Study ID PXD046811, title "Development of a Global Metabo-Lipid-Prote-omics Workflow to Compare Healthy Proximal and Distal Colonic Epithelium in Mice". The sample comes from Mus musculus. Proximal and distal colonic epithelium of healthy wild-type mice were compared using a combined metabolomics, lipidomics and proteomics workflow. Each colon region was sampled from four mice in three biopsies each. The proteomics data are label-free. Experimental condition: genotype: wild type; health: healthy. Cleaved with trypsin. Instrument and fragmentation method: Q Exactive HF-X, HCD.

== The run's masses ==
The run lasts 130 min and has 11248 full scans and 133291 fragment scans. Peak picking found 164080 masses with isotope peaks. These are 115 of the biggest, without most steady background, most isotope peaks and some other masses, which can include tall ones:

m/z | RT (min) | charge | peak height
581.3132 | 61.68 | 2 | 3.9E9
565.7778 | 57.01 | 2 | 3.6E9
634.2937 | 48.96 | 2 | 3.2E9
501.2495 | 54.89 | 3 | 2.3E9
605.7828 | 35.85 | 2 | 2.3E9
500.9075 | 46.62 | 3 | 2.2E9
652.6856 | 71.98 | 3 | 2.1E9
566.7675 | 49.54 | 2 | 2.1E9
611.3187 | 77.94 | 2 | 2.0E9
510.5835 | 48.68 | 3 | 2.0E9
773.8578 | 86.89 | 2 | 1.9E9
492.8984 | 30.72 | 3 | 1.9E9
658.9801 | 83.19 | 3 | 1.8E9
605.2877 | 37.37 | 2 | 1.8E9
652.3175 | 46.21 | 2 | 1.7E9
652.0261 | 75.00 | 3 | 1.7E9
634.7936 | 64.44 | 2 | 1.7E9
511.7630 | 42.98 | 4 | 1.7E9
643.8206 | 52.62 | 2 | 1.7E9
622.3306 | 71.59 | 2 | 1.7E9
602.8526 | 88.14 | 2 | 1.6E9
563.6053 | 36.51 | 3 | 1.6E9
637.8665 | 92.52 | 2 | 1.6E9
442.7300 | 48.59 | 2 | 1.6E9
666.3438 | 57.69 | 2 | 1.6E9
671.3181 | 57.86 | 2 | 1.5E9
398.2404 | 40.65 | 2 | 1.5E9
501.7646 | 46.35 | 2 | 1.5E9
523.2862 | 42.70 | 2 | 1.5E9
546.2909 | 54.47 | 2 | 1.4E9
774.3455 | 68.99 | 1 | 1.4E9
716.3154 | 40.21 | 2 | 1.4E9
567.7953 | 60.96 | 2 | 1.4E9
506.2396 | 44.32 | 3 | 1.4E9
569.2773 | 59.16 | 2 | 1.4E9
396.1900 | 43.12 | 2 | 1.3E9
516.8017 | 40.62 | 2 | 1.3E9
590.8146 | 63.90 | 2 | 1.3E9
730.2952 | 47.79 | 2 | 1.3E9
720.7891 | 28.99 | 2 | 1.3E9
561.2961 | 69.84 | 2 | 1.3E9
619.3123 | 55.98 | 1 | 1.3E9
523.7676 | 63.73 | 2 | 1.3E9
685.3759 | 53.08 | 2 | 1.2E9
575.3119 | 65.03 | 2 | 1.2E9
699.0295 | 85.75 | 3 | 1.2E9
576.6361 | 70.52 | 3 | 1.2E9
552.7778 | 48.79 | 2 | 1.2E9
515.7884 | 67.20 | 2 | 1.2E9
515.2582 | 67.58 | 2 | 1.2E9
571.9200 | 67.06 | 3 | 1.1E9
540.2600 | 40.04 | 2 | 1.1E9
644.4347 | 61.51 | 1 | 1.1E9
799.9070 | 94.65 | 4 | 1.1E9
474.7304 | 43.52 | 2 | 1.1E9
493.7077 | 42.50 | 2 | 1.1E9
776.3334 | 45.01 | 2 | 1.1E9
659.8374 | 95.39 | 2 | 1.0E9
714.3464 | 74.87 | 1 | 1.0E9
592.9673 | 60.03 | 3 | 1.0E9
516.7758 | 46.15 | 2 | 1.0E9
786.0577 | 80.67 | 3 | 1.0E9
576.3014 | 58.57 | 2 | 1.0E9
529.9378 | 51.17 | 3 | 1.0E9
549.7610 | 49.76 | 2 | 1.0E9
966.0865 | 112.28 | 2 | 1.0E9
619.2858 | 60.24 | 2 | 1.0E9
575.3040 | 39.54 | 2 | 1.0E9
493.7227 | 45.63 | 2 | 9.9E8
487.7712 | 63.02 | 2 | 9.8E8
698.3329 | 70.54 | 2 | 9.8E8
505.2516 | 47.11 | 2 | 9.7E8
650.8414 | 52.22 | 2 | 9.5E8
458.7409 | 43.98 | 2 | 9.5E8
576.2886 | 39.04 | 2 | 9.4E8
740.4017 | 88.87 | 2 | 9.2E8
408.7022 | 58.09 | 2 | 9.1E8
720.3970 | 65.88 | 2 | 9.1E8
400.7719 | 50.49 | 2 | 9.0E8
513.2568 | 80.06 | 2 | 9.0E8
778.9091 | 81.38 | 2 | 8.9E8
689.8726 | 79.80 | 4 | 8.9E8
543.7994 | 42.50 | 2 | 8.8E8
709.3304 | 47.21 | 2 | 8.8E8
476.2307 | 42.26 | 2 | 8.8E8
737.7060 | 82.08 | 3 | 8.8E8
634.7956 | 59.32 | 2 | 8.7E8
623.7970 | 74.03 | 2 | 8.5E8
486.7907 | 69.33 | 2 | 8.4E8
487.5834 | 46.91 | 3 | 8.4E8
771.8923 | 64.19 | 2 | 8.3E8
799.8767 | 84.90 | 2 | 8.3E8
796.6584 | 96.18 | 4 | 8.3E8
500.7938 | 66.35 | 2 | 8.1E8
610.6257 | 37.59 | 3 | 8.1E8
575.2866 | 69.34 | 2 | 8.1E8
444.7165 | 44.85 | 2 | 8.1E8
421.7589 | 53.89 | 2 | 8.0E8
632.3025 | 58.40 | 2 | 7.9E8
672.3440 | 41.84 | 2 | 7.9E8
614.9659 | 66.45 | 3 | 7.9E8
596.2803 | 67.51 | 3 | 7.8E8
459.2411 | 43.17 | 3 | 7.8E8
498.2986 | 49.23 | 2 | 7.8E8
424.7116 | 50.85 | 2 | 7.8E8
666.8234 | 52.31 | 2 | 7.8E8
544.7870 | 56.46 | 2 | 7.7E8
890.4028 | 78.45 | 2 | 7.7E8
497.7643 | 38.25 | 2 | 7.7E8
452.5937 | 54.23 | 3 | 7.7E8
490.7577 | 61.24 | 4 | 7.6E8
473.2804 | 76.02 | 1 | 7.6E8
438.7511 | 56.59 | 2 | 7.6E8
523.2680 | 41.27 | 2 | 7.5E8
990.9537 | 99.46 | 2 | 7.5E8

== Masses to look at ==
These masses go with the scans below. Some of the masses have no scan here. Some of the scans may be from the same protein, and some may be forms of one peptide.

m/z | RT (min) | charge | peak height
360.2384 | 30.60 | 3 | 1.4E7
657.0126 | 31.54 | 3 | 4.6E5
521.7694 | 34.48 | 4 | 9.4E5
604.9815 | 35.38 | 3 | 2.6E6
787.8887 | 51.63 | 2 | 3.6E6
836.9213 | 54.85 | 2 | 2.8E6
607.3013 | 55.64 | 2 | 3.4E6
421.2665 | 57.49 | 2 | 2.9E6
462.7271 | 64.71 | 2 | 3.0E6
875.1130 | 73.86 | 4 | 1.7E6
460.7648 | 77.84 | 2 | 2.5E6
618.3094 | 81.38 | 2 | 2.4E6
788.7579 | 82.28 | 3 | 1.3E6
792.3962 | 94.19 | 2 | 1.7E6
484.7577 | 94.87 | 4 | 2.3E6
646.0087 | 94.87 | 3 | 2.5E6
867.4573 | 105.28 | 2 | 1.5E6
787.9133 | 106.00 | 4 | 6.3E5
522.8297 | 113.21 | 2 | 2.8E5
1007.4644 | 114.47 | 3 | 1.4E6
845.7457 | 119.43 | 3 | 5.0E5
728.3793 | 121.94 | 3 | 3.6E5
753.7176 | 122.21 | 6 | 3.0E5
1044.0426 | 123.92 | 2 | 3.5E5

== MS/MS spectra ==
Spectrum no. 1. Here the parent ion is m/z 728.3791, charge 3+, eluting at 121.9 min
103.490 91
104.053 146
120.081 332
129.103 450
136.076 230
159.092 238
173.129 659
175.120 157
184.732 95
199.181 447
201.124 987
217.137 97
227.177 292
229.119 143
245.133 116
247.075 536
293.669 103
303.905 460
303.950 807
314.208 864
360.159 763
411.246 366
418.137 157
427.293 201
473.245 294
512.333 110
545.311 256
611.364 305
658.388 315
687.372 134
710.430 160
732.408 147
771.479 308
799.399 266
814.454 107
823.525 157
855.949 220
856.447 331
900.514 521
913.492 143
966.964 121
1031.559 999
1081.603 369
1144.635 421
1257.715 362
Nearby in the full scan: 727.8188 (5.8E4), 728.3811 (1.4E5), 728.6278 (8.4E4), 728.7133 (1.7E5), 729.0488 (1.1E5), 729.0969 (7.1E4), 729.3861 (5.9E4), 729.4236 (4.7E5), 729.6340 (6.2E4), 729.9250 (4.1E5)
Labelled peaks: 175.120 [y1]; 411.246 [y3]; 611.364 [y5]; 710.430 [y6]; 823.525 [y7]; 1081.603 [y9]; 799.399 [y14^2+]; 855.949 [y15^2+]; 247.075 [b2]; 360.159 [b3]; 473.245 [b4]; 314.208 [int. LVT]; 418.137 [int. N[+0.9840]GNM]; 104.053 [imm. M]; 856.447 [y15^2+ isotope]
Best hit: MDILLN[+0.9840]GNMVEELVTVVHR [70%]; or MDILLNGN[+0.9840]MVEELVTVVHR [20%]

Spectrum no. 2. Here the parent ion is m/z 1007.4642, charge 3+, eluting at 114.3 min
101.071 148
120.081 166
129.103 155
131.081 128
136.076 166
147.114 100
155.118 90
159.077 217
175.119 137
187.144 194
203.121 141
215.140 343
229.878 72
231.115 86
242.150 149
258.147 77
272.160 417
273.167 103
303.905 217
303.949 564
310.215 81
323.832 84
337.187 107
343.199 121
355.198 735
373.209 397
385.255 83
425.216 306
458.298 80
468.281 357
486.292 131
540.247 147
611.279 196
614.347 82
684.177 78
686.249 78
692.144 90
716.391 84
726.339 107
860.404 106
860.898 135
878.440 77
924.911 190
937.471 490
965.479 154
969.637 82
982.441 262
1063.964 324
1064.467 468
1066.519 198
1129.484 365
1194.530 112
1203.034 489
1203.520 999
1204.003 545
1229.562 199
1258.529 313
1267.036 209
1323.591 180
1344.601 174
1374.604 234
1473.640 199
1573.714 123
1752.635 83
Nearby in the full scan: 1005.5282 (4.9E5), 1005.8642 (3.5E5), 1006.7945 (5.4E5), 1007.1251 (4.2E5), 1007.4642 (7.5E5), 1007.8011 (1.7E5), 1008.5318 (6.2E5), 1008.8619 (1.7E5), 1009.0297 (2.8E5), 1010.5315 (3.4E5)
Labelled peaks: none made
Best hit: none found

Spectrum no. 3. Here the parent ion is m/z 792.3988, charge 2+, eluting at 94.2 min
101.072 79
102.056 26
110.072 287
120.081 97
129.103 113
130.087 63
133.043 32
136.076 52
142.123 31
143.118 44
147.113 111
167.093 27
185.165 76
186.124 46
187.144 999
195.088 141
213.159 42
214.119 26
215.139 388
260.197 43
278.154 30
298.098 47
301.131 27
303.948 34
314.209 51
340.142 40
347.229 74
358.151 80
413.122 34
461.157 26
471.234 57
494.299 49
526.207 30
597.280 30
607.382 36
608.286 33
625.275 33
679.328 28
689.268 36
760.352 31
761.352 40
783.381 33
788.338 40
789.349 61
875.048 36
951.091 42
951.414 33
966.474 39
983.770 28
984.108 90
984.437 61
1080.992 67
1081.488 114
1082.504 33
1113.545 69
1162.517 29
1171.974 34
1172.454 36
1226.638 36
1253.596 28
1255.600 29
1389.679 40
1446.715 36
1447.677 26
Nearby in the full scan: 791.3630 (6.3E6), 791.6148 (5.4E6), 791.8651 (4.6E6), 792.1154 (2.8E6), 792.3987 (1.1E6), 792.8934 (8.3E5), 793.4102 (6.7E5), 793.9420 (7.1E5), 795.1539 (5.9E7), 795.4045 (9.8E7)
Labelled peaks: 147.113 [y1]; 278.154 [y2]; 608.286 [y5]; 679.328 [y6]; 966.474 [y9]; 1113.545 [y10]; 1226.638 [y11]; 1446.715 [y13]; 195.088 [b2]; 358.151 [b3]; 471.234 [b4]; 597.280 [b11^2+]; 129.103 [y1-H2O]; 130.087 [y1-NH3]; 340.142 [b3-H2O]; 167.093 [a2]; 783.381 [parent-H2O^2+]; 110.072 [imm. H]; 120.081 [imm. F]; 133.043 [imm. C(cam)]; 136.076 [imm. Y]
Best hit: HGYIFSSLAGC[+57.0215]LMK [90%]

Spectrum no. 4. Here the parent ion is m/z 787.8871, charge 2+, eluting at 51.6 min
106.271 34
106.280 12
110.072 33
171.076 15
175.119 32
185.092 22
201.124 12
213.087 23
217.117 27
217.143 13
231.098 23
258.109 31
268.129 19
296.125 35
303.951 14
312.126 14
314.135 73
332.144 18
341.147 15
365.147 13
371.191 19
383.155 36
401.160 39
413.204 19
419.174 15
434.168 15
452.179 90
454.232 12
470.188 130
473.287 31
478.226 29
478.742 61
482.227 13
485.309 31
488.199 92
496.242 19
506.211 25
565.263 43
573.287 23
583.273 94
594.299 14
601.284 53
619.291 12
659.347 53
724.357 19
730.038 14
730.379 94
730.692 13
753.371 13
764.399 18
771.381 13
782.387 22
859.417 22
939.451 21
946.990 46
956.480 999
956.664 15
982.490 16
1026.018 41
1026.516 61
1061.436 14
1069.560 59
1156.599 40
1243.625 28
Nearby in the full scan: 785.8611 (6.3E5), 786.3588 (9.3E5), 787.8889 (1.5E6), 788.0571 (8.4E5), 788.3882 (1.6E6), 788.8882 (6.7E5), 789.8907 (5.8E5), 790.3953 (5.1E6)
Labelled peaks: 175.119 [y1]; 473.287 [y4]; 659.347 [y6]; 730.379 [y7]; 859.417 [y8]; 956.480 [y9]; 478.742 [y9^2+]; 1069.560 [y10]; 1156.599 [y11]; 1243.625 [y12]; 231.098 [b2]; 332.144 [b3]; 419.174 [b4]; 506.211 [b5]; 619.291 [b6]; 939.451 [y9-NH3]; 213.087 [b2-H2O]; 314.135 [b3-H2O]; 401.160 [b4-H2O]; 488.199 [b5-H2O]; 601.284 [b6-H2O]; 201.124 [int. SI]; 258.109 [int. EAG]
Best hit: ETTSSIPEAGEGQIR [99%]

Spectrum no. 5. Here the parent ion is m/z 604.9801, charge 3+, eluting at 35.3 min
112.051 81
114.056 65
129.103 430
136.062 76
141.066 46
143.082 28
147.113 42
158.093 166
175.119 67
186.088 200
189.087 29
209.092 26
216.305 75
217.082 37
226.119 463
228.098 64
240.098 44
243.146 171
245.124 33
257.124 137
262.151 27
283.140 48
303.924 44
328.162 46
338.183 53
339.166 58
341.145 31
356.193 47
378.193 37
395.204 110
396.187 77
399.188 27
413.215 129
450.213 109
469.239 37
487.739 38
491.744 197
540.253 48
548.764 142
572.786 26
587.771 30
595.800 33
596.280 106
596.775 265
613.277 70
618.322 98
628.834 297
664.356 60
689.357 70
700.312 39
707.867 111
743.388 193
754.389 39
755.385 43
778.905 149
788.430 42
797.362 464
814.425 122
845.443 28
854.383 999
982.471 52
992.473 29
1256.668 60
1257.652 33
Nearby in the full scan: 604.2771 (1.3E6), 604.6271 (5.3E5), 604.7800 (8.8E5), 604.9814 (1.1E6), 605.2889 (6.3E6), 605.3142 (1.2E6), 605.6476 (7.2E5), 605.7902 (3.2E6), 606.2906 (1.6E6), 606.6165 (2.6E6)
Labelled peaks: 175.119 [y1]; 618.322 [y6]; 689.357 [y7]; 788.430 [y8]; 1256.668 [y13]; 628.834 [y13^2+]; 664.356 [y14^2+]; 707.867 [y15^2+]; 743.388 [y16^2+]; 778.905 [y17^2+]; 814.425 [y18^2+]; 186.088 [b2]; 257.124 [b3]; 328.162 [b4]; 240.098 [b3-NH3]; 158.093 [a2]; 226.119 [int. APG]; 341.145 [int. PGAD]; 469.239 [int. PGADK]
Best hit: NAAAASAPGADKVAPGTSTR [98%]

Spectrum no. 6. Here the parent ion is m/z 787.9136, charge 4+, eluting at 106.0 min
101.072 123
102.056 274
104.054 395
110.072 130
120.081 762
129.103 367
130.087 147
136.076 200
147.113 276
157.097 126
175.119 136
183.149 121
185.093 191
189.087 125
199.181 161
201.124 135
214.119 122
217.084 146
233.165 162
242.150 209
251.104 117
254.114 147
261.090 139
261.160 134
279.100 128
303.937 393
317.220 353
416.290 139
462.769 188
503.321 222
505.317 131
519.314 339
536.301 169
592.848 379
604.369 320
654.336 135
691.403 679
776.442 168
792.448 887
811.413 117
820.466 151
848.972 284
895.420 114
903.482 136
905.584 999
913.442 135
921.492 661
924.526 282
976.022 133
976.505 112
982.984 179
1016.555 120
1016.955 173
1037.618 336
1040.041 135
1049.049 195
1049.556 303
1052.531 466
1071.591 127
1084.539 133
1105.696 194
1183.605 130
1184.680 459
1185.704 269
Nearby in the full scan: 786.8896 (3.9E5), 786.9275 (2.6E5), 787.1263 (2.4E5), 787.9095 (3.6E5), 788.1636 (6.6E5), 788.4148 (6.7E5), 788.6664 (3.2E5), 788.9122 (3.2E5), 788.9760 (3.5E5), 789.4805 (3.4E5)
Labelled peaks: 147.113 [y1]; 317.220 [y3]; 416.290 [y4]; 503.321 [y5]; 604.369 [y6]; 691.403 [y7]; 792.448 [y8]; 921.492 [y9]; 1052.531 [y10]; 982.984 [y20^2+]; 924.526 [b8]; 462.769 [b8^2+]; 1037.618 [b9]; 519.314 [b9^2+]; 1184.680 [b10]; 592.848 [b10^2+]; 820.466 [b15^2+]; 848.972 [b16^2+]; 1049.049 [b20^2+]; 129.103 [y1-H2O]; 130.087 [y1-NH3]; 903.482 [y9-H2O]; 776.442 [b14-NH3^2+]; 976.022 [b19-NH3^2+]; 1040.041 [b20-H2O^2+]; 157.097 [int. VG]; 185.093 [int. PS]; 189.087 [int. TS]; 201.124 [int. SL]; 217.084 [int. SE]; 233.165 [int. LF-CO]; 242.150 [int. LAG]; 261.090 [int. EM]; 261.160 [int. LF]; 102.056 [imm. E]; 104.054 [imm. M]; 110.072 [imm. H]; 120.081 [imm. F]; 1049.556 [b20^2+ isotope]
Best hit: IKHGDLLFLFPSSLAGPSSEMETSTSVGLK [90%]

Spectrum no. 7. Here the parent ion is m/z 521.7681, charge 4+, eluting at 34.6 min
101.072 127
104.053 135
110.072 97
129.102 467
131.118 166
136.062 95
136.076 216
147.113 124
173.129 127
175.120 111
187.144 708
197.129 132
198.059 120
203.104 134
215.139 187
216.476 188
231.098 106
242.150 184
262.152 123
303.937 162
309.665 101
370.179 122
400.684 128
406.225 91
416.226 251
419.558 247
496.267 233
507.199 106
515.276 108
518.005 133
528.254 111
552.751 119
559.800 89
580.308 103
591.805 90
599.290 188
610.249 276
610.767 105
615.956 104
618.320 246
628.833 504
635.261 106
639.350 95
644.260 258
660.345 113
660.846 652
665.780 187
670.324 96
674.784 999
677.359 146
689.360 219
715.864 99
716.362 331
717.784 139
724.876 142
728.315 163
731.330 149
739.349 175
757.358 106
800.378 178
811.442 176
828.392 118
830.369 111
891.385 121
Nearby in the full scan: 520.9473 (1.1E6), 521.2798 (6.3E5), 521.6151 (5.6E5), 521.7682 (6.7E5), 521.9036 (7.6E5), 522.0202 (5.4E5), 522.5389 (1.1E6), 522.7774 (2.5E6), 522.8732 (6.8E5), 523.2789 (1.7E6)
Compared with scan 5, the neutral mass is about 271.12 Da heavier. Shared peaks include that scan's y1, y6, y7 and y13^2+. Shifted by that mass: scan 5's b3 to 528.254 (b5 here), b4 to 599.290 (b6 here).
Labelled peaks: 175.120 [y1]; 618.320 [y6]; 309.665 [y6^2+]; 689.360 [y7]; 580.308 [y12^2+]; 628.833 [y13^2+]; 419.558 [y13^3+]; 528.254 [b5]; 599.290 [b6]; 670.324 [b7]; 757.358 [b8]; 828.392 [b9]; 739.349 [b8-H2O]; 370.179 [b8-H2O^2+]
Best hit: DRNAAAASAPGADKVAPGTSTR [90%]

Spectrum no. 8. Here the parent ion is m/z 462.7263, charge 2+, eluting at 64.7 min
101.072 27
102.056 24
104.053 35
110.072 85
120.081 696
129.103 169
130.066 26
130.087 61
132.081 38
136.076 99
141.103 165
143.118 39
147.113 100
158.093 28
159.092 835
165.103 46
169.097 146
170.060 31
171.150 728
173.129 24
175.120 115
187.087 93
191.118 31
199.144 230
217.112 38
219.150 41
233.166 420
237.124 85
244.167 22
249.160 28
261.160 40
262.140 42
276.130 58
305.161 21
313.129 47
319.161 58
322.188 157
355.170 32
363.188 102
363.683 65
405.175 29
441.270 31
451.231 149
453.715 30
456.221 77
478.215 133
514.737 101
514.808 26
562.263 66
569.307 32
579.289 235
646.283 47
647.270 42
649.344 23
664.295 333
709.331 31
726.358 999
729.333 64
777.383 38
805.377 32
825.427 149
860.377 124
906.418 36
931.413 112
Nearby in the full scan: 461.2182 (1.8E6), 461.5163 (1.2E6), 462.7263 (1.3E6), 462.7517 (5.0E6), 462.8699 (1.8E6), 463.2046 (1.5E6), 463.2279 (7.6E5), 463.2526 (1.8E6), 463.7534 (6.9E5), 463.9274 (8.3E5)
Labelled peaks: 147.113 [y1]; 363.188 [y3]; 478.215 [y4]; 664.295 [y5]; 777.383 [y6]; 261.160 [b2]; 562.263 [b4]; 129.103 [y1-H2O]; 130.087 [y1-NH3]; 646.283 [y5-H2O]; 647.270 [y5-NH3]; 233.166 [a2]; 102.056 [imm. E]; 120.081 [imm. F]; 159.092 [imm. W]
Best hit: FIWN[+0.9840]SEK [85%]

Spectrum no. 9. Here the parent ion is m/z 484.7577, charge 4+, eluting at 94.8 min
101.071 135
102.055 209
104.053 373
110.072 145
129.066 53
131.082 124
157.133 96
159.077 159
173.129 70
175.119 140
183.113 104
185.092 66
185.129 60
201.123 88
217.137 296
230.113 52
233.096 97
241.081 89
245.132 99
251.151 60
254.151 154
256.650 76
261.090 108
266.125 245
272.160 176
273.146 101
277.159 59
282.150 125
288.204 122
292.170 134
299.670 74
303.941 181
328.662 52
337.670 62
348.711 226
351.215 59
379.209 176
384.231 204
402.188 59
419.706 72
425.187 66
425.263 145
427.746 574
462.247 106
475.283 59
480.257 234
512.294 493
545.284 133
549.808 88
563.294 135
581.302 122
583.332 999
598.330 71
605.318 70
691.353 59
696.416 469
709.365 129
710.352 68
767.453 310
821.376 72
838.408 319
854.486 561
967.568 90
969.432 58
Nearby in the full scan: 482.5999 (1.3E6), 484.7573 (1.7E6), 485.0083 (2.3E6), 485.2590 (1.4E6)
Labelled peaks: 175.119 [y1]; 288.204 [y2]; 425.263 [y3]; 512.294 [y4]; 256.650 [y4^2+]; 583.332 [y5]; 292.170 [y5^2+]; 696.416 [y6]; 348.711 [y6^2+]; 767.453 [y7]; 384.231 [y7^2+]; 854.486 [y8]; 427.746 [y8^2+]; 967.568 [y9]; 549.808 [y10^2+]; 129.066 [b2]; 266.125 [b3]; 379.209 [b4]; 480.257 [b5]; 581.302 [b6]; 709.365 [b7]; 838.408 [b8]; 419.706 [b8^2+]; 475.283 [y9-H2O^2+]; 462.247 [b5-H2O]; 563.294 [b6-H2O]; 282.150 [b6-H2O^2+]; 691.353 [b7-H2O]; 821.376 [b8-NH3]; 101.071 [a2]; 351.215 [a4]; 131.082 [int. SA-CO]; 157.133 [int. AL-CO]; 159.077 [int. SA]; 173.129 [int. LS-CO]; 183.113 [int. LS-H2O]; 185.129 [int. AL]; 201.123 [int. LS]; 217.137 [int. ML-CO]; 230.113 [int. TQ]; 233.096 [int. EM-CO]; 245.132 [int. ML]; 251.151 [int. HL]; 254.151 [int. LSA-H2O]; 261.090 [int. EM]; 272.160 [int. LSA]; 102.055 [imm. E]; 104.053 [imm. M]; 110.072 [imm. H]
Best hit: GAHLTTQEMLSALASHIR [99%]

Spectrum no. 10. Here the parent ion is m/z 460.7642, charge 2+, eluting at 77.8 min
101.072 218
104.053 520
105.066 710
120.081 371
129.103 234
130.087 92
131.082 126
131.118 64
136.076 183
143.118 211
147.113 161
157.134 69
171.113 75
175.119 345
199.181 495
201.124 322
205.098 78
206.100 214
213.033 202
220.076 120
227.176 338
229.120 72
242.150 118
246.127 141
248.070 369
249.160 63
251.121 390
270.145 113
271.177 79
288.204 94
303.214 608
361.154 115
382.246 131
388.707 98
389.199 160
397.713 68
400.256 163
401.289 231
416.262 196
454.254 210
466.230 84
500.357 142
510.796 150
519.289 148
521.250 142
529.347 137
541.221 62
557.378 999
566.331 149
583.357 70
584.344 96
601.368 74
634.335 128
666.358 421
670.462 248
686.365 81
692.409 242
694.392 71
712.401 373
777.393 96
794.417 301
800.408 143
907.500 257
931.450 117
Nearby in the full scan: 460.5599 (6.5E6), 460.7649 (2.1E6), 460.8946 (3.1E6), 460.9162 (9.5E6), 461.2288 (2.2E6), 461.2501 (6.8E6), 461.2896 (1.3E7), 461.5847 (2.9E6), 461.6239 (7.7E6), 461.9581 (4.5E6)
Labelled peaks: 175.119 [y1]; 288.204 [y2]; 416.262 [y4]; 529.347 [y5]; 692.409 [y6]; 229.120 [b2]; 271.177 [y2-NH3]; 201.124 [a2]; 136.076 [imm. Y]
Best hit: DIYLGALR [90%]
Apparently also in the isolation window: SC[+57.0215]LLLQFTDKR/3 at m/z 460.92, with 248.070 [b2]; 303.214 [y2]; 361.154 [b3]; 519.289 [y4]; 666.358 [y5]; 794.417 [y6]; 907.500 [y7]

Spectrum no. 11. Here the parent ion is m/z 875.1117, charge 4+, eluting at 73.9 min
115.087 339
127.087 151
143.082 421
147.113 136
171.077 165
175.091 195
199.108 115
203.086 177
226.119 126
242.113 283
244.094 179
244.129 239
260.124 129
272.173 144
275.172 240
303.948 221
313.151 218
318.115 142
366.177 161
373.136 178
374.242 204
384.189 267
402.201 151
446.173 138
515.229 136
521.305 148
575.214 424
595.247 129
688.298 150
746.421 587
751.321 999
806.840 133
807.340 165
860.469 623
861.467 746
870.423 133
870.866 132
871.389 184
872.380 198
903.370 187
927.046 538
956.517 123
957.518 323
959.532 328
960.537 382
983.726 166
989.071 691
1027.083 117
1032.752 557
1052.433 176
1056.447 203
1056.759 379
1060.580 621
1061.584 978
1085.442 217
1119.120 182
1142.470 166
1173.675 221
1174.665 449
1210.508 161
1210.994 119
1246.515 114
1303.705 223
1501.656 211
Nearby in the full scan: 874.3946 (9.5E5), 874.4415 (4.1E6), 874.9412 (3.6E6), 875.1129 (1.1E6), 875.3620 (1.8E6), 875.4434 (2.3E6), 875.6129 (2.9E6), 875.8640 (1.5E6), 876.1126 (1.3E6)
Labelled peaks: 272.173 [y2]; 1052.433 [y8]; 595.247 [y9^2+]; 1246.515 [y10]; 1501.656 [y13]; 751.321 [y13^2+]; 872.380 [y15^2+]; 1210.508 [y20^2+]; 807.340 [y20^3+]; 903.370 [y22^3+]; 927.046 [y23^3+]; 989.071 [y24^3+]; 1032.752 [y25^3+]; 1056.447 [y26^3+]; 1085.442 [y27^3+]; 1119.120 [y28^3+]; 143.082 [b2]; 244.129 [b3]; 402.201 [b5]; 806.840 [y14-NH3^2+]; 226.119 [b3-H2O]; 313.151 [b4-H2O]; 384.189 [b5-H2O]; 515.229 [b6-H2O]; 115.087 [a2]; 870.866 [parent-NH3^4+]; 242.113 [int. ATS-H2O]; 260.124 [int. ATS]
Best hit: AATSAMWAC[+57.0215]QHC[+57.0215]TFMNQPGTGHC[+57.0215]EMC[+57.0215]SLPR [90%]
Apparently also in the isolation window: AMDQEITVNPQFVQK/2 at m/z 874.44, with 147.113 [y1]; 203.086 [b2]; 275.172 [y2]; 318.115 [b3]; 374.242 [y3]; 446.173 [b4]; 575.214 [b5]; 688.298 [b6]; 746.421 [y6]; 860.469 [y7]; 959.532 [y8]; 1060.580 [y9]; 1173.675 [y10]

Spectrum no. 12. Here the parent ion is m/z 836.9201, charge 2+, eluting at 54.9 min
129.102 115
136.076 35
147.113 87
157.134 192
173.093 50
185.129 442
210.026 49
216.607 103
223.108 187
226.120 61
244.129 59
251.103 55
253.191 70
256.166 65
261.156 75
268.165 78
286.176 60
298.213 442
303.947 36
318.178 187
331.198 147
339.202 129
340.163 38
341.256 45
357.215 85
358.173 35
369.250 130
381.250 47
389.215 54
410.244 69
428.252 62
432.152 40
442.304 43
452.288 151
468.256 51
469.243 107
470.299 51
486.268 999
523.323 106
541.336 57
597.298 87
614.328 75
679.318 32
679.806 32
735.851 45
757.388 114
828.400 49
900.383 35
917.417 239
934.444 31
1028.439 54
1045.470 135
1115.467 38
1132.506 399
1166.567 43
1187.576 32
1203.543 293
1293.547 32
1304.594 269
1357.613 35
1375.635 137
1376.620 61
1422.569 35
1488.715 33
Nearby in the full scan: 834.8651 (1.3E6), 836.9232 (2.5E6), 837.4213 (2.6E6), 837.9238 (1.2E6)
Labelled peaks: 147.113 [y1]; 1375.635 [y13]; 1488.715 [y14]; 185.129 [b2]; 298.213 [b3]; 129.102 [y1-H2O]; 1357.613 [y13-H2O]; 679.318 [y13-H2O^2+]; 679.806 [y13-NH3^2+]; 735.851 [y14-H2O^2+]; 157.134 [a2]; 340.163 [int. THT]; 428.252 [int. LSVQ]
Best hit: AILSVQQMSDGTHTGK [60%]

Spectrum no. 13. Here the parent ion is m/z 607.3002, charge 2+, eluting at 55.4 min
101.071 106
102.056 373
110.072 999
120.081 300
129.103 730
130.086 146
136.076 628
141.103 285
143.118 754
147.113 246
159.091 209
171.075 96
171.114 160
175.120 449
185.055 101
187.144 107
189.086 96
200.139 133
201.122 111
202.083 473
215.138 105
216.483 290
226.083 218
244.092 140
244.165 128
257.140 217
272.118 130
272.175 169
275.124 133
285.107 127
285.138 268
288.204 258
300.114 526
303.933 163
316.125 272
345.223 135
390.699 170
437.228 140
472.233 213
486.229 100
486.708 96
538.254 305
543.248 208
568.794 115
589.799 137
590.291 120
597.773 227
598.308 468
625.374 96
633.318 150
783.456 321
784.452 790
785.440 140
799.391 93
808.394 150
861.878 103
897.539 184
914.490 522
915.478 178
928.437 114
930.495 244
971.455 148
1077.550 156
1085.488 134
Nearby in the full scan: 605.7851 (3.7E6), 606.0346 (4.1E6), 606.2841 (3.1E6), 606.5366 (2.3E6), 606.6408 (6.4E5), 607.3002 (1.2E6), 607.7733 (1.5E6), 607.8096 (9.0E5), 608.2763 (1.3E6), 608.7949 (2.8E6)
Labelled peaks: 175.120 [y1]; 288.204 [y2]; 633.318 [y5]; 914.490 [y8]; 300.114 [b2]; 272.118 [a2]; 101.071 [imm. Q]
Best hit: C[+39.9949]RPALGC[+57.0215]QLR [40%]

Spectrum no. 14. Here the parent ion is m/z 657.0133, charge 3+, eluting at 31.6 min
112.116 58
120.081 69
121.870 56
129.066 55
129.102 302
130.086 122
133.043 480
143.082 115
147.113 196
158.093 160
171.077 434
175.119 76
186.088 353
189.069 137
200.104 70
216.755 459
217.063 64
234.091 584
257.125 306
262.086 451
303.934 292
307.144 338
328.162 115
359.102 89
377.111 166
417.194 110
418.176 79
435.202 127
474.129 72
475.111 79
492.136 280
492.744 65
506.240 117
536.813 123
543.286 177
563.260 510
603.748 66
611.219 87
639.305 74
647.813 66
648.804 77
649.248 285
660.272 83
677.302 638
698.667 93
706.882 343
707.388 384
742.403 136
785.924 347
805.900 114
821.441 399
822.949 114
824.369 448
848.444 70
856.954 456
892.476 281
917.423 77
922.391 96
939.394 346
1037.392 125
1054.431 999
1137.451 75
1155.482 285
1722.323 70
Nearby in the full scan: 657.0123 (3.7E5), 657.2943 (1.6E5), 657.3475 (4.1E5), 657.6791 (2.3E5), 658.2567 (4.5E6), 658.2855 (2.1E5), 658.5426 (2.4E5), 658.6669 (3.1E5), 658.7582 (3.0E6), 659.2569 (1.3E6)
Relative to scan 5, this peptide measures about 156.10 Da heavier. The peaks in common include that scan's b2, b3, b4 and y1. Shifted by that mass, divided by the ion's charge: scan 5's y13^2+ to 706.882 (y14^2+ here), y14^2+ to 742.403 (y15^2+ here), y15^2+ to 785.924 (y16^2+ here), y16^2+ to 821.441 (y17^2+ here), y17^2+ to 856.954 (y18^2+ here).
Labelled peaks: 175.119 [y1]; 536.813 [y10^2+]; 706.882 [y14^2+]; 742.403 [y15^2+]; 785.924 [y16^2+]; 821.441 [y17^2+]; 856.954 [y18^2+]; 892.476 [y19^2+]; 186.088 [b2]; 257.125 [b3]; 328.162 [b4]; 848.444 [y18-NH3^2+]; 158.093 [a2]; 707.388 [y14^2+ isotope]
Best hit: NAAAASAPGADKVAPGTSTRR [90%]

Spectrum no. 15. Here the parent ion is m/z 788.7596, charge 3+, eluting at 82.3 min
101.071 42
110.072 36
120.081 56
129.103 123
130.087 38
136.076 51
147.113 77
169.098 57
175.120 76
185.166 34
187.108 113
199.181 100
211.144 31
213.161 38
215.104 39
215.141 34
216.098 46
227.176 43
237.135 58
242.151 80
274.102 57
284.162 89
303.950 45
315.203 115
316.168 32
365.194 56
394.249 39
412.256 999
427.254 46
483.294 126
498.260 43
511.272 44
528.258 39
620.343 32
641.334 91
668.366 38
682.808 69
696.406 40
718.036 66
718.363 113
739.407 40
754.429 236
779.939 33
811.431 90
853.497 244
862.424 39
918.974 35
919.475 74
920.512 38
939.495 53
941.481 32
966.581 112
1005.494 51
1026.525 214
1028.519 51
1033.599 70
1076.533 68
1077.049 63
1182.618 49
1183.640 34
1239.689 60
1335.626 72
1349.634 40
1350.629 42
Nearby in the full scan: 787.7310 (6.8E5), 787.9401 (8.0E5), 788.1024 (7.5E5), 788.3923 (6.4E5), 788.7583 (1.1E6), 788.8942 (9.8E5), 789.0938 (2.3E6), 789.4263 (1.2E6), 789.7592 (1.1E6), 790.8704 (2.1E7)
Labelled peaks: 147.113 [y1]; 315.203 [y3]; 412.256 [y4]; 483.294 [y5]; 242.151 [y5^2+]; 696.406 [y7]; 811.431 [y8]; 939.495 [y9]; 1026.525 [y10]; 1182.618 [y12]; 237.135 [b2]; 365.194 [b3]; 528.258 [b4]; 641.334 [b5]; 754.429 [b6]; 853.497 [b7]; 427.254 [b7^2+]; 966.581 [b8]; 1239.689 [b11]; 620.343 [b11^2+]; 941.481 [b17^2+]; 129.103 [y1-H2O]; 130.087 [y1-NH3]; 394.249 [y4-H2O]; 169.098 [int. AP]; 185.166 [int. IV-CO]; 187.108 [int. VS]; 199.181 [int. LI-CO]; 213.161 [int. IV]; 215.141 [int. IT]; 216.098 [int. SQ]; 227.176 [int. LI]; 274.102 [int. TDG]; 101.071 [imm. Q]; 110.072 [imm. H]; 136.076 [imm. Y]
Best hit: VHQYLIVITDGVSQDNVAPPAK [99%]

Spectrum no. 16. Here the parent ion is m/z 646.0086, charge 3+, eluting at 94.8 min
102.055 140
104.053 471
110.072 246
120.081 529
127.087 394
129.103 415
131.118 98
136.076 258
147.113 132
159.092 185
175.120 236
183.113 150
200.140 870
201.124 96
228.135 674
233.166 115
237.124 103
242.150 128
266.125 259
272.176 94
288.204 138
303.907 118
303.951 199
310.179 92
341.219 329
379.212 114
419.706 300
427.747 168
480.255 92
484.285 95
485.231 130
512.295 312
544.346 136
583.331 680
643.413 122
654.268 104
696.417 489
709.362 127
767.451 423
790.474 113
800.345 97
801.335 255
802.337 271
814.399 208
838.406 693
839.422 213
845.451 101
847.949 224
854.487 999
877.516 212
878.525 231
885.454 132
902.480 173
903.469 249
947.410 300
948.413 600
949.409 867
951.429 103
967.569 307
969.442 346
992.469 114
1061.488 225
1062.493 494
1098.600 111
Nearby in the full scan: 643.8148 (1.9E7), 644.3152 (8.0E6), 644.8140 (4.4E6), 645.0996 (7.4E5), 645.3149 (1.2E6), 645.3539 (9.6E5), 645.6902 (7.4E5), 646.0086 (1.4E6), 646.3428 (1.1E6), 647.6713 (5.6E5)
Same neutral mass as scan 9, at another charge and at about the same time. Shared peaks include that scan's y2, y4, y5, y6, y7, y8, y8^2+ and y9.
Labelled peaks: 175.120 [y1]; 288.204 [y2]; 512.295 [y4]; 583.331 [y5]; 696.417 [y6]; 767.451 [y7]; 854.487 [y8]; 427.747 [y8^2+]; 967.569 [y9]; 484.285 [y9^2+]; 1098.600 [y10]; 266.125 [b3]; 379.212 [b4]; 480.255 [b5]; 709.362 [b7]; 838.406 [b8]; 419.706 [b8^2+]; 969.442 [b9]; 485.231 [b9^2+]; 951.429 [b9-H2O]; 102.055 [imm. E]; 104.053 [imm. M]; 110.072 [imm. H]
Best hit: GAHLTTQEMLSALASHIR [99%]

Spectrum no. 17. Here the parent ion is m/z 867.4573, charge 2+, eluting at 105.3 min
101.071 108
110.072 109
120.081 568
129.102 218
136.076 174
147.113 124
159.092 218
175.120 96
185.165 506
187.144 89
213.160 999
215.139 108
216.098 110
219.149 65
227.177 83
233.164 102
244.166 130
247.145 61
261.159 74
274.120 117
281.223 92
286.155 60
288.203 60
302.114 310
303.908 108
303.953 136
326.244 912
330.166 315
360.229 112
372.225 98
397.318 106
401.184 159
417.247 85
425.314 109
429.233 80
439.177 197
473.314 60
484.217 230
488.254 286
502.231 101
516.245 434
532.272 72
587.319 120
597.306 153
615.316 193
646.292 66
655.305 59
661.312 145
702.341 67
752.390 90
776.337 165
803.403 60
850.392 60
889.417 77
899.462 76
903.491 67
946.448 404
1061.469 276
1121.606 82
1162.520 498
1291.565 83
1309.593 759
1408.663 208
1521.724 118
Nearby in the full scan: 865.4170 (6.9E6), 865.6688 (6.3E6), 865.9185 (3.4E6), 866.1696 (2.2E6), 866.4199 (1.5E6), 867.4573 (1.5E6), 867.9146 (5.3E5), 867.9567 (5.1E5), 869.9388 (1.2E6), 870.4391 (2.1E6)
Labelled peaks: 175.120 [y1]; 417.247 [y3]; 532.272 [y4]; 661.312 [y5]; 776.337 [y6]; 889.417 [y7]; 946.448 [y8]; 1061.469 [y9]; 1162.520 [y10]; 1309.593 [y11]; 655.305 [y11^2+]; 1408.663 [y12]; 1521.724 [y13]; 213.160 [b2]; 326.244 [b3]; 425.314 [b4]; 286.155 [y2-H2O]; 1291.565 [y11-H2O]; 646.292 [y11-H2O^2+]; 185.165 [a2]; 397.318 [a4]; 219.149 [int. VF-CO]; 227.177 [int. LL]; 247.145 [int. VF]; 360.229 [int. LVF]; 473.314 [int. LLVF]; 120.081 [imm. F]
Best hit: VLLVFTDGLDEDLER [90%]

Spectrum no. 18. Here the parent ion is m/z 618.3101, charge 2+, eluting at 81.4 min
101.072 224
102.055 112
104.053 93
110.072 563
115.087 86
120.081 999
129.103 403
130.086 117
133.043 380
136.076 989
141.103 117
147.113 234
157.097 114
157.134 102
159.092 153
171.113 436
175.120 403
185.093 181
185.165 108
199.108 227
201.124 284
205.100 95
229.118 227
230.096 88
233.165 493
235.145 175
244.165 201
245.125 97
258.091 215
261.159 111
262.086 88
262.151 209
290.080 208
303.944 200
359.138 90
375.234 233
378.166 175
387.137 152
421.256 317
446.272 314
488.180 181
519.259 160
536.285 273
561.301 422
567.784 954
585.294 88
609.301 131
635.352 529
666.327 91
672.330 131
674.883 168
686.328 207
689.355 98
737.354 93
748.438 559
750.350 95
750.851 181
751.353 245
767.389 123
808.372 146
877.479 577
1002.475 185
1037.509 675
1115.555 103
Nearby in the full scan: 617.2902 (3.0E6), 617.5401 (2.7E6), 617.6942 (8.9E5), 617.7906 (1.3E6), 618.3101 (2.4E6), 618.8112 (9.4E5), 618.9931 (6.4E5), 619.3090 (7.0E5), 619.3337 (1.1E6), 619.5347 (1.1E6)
Labelled peaks: 175.120 [y1]; 421.256 [y3]; 536.285 [y4]; 635.352 [y5]; 748.438 [y6]; 877.479 [y7]; 1037.509 [y8]; 519.259 [y8^2+]; 567.784 [y9^2+]; 199.108 [b2]; 359.138 [b3]; 488.180 [b4]; 171.113 [a2]; 609.301 [parent-H2O^2+]; 387.137 [int. PC[+57.0215]E]; 102.055 [imm. E]; 120.081 [imm. F]; 133.043 [imm. C(cam)]
Best hit: TPC[+57.0215]EIVDFVR [99%]

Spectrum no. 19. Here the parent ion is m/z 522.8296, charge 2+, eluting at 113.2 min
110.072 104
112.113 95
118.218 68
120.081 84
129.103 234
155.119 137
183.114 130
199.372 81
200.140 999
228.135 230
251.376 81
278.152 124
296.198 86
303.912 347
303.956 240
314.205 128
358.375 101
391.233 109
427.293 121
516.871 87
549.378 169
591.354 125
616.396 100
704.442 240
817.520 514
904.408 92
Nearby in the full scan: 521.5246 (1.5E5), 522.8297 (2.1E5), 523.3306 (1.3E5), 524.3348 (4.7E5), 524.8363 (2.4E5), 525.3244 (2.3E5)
Labelled peaks: 278.152 [y2]; 391.233 [y3]; 591.354 [y5]; 704.442 [y6]; 817.520 [y7]; 228.135 [b2]; 129.103 [y1-H2O]; 200.140 [a2]; 296.198 [int. LLS-H2O]; 314.205 [int. LLS]; 427.293 [int. ILLS]
Best hit: NILLSLLMK [99%]

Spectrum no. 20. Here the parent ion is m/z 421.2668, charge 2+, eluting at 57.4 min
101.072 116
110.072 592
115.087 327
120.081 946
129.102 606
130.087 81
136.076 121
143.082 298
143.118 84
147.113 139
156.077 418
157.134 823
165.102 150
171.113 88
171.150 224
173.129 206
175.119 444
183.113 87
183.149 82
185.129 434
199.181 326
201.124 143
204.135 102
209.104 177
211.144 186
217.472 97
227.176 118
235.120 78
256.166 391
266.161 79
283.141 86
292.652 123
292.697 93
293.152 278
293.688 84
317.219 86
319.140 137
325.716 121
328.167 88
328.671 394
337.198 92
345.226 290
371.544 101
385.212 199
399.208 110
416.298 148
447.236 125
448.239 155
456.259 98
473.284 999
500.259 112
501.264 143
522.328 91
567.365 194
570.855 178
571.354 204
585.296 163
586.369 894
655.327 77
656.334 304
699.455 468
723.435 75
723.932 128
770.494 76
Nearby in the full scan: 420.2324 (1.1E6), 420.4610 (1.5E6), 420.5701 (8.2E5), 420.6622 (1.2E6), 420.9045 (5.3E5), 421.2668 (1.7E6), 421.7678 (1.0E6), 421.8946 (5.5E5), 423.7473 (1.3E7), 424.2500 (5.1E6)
Labelled peaks: 175.119 [y1]; 345.226 [y3]; 473.284 [y4]; 586.369 [y5]; 293.688 [y5^2+]; 699.455 [y6]; 770.494 [y7]; 143.082 [b2]; 256.166 [b3]; 456.259 [y4-NH3]; 115.087 [a2]; 101.072 [imm. Q]
Best hit: AALLQAVR [99%]

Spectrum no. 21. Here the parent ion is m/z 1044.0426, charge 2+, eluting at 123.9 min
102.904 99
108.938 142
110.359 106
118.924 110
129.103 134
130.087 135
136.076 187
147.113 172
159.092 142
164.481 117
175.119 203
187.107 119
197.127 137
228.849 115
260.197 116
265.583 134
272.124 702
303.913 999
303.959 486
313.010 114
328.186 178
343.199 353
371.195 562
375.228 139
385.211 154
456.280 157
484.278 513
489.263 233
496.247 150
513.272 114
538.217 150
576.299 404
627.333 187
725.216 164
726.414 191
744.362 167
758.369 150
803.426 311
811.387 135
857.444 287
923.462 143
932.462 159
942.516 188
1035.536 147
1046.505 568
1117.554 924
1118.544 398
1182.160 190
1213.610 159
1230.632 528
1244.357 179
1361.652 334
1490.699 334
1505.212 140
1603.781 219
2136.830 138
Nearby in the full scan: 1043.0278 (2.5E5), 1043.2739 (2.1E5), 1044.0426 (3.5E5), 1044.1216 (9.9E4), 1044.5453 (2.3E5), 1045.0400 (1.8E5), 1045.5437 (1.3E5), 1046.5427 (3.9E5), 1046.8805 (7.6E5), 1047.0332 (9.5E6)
Labelled peaks: 147.113 [y1]; 260.197 [y2]; 375.228 [y3]; 489.263 [y4]; 576.299 [y5]; 803.426 [y7]; 932.462 [y8]; 1046.505 [y9]; 1117.554 [y10]; 1230.632 [y11]; 1361.652 [y12]; 1490.699 [y13]; 1603.781 [y14]; 272.124 [b3]; 371.195 [b4]; 484.278 [b5]; 726.414 [b7]; 857.444 [b8]; 130.087 [y1-NH3]; 1213.610 [y11-NH3]; 129.103 [a2]; 343.199 [a4]; 456.280 [a5]; 1035.536 [parent-NH3^2+]; 328.186 [int. DVI]
Best hit: GVDVIIEMLANENLSNDLK [99%]

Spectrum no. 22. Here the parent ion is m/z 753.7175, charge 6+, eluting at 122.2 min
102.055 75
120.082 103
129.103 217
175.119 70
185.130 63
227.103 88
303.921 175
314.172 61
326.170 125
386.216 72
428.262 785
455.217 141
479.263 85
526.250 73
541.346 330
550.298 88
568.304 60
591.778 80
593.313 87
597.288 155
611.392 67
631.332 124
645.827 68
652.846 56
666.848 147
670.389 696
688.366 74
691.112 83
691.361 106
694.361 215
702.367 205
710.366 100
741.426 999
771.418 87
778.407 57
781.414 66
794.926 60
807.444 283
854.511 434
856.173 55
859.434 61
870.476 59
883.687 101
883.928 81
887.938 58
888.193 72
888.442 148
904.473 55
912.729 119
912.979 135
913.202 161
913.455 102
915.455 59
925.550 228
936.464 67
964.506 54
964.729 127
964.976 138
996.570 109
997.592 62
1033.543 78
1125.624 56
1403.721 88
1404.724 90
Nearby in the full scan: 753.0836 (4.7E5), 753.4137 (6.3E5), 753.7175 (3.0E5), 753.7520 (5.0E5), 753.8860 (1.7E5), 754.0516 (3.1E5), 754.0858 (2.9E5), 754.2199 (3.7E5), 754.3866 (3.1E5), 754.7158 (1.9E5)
Labelled peaks: none made
Best hit: unidentified
Several fragments fit a peptide of similar m/z: TKFSMVLPEVEAALAEIPGVR/3 at m/z 753.08, with 175.119 [y1]; 428.262 [y4]; 541.346 [y5]; 670.389 [y6]; 694.361 [b6]; 741.426 [y7]; 807.444 [b7]; 854.511 [y8]; 925.550 [y9]; 1033.543 [b9]; 1125.624 [y11]; 1403.721 [b13]

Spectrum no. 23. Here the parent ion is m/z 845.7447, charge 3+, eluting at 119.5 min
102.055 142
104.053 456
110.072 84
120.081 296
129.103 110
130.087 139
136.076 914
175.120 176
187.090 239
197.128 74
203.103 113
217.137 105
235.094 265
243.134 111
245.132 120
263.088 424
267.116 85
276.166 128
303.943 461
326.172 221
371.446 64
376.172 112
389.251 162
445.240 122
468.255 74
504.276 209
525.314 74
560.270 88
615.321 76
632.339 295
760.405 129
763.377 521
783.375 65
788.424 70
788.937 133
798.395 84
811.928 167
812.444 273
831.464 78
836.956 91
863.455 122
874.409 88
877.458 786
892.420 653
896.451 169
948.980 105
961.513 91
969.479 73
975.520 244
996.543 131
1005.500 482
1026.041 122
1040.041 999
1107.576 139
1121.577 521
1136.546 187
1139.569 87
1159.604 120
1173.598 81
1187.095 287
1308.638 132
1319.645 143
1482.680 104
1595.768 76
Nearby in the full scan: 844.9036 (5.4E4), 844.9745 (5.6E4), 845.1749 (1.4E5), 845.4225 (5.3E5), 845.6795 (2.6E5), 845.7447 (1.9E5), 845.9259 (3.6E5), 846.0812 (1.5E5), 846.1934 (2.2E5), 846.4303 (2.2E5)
Labelled peaks: 525.314 [y4]; 996.543 [y9]; 1159.604 [y10]; 1319.645 [y11]; 1482.680 [y12]; 1595.768 [y13]; 798.395 [y13^2+]; 948.980 [y16^2+]; 263.088 [b2]; 376.172 [b3]; 129.103 [y1-H2O]; 130.087 [y1-NH3]; 235.094 [a2]; 102.055 [imm. E]; 104.053 [imm. M]; 110.072 [imm. H]; 120.081 [imm. F]; 136.076 [imm. Y]
Best hit: MMLFDTSILYC[+57.0215]YEASLAHQIK via the M+1 peak [90%]

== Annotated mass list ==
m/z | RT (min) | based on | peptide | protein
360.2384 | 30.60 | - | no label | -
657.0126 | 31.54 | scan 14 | NAAAASAPGADKVAPGTSTRR | Mrpl53
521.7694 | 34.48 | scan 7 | DRNAAAASAPGADKVAPGTSTR | Mrpl53
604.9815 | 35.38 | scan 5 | NAAAASAPGADKVAPGTSTR | Mrpl53
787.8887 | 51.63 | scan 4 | ETTSSIPEAGEGQIR | Isca2
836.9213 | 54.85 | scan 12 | AILSVQQMSDGTHTGK (uncertain) | Col6a4, if the peptide is right
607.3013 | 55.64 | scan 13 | C[+39.9949]RPALGC[+57.0215]QLR (only a guess) | Col6a4, if the peptide is right
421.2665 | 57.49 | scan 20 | AALLQAVR | Col6a4
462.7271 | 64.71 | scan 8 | FIWN[+0.9840]SEK | Atp1b1
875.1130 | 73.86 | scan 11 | AATSAMWAC[+57.0215]QHC[+57.0215]TFMNQPGTGHC[+57.0215]EMC[+57.0215]SLPR | Nploc4
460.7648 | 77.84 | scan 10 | DIYLGALR | Col6a4
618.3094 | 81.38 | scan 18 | TPC[+57.0215]EIVDFVR | Col6a4
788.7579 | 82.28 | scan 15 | VHQYLIVITDGVSQDNVAPPAK | Col6a4
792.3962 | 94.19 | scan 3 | HGYIFSSLAGC[+57.0215]LMK | Exosc1
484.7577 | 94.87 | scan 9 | GAHLTTQEMLSALASHIR | Mrpl53
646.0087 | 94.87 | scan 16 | GAHLTTQEMLSALASHIR | Mrpl53
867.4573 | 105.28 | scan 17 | VLLVFTDGLDEDLER | Col6a4
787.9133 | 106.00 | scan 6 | IKHGDLLFLFPSSLAGPSSEMETSTSVGLK | Nploc4
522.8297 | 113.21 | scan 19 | NILLSLLMK | Col6a4
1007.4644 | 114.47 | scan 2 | no label | -
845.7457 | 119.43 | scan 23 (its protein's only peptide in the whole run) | MMLFDTSILYC[+57.0215]YEASLAHQIK via the M+1 peak | Exosc2 (rests on one peptide)
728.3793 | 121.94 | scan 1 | MDILLN[+0.9840]GNMVEELVTVVHR (uncertain) | Guf1
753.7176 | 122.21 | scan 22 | no label | -
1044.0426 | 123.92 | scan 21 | GVDVIIEMLANENLSNDLK | Cryz

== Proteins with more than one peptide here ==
- Scans 5, 7, 9, 14 and 16: 4 peptides of Large ribosomal subunit protein mL53 (Mrpl53, Q9D1H8). These scans cover residues 78-118 of its 118 residues.
- Scans 6 and 11: 2 peptides of Nuclear protein localization protein 4 homolog (Nploc4, P60670). These scans cover residues 69-98 and 578-607 of its 608 residues.
- Scans 10, 15, 17, 18, 19 and 20: 6 peptides of Collagen alpha-4(VI) chain (Col6a4, A2AX52). These scans cover residues 1130-1151, 1320-1334, 1749-1758, 1797-1805, 1841-1848 and 1996-2003 of its 2309 residues. Scans 12 and 13 may belong here too.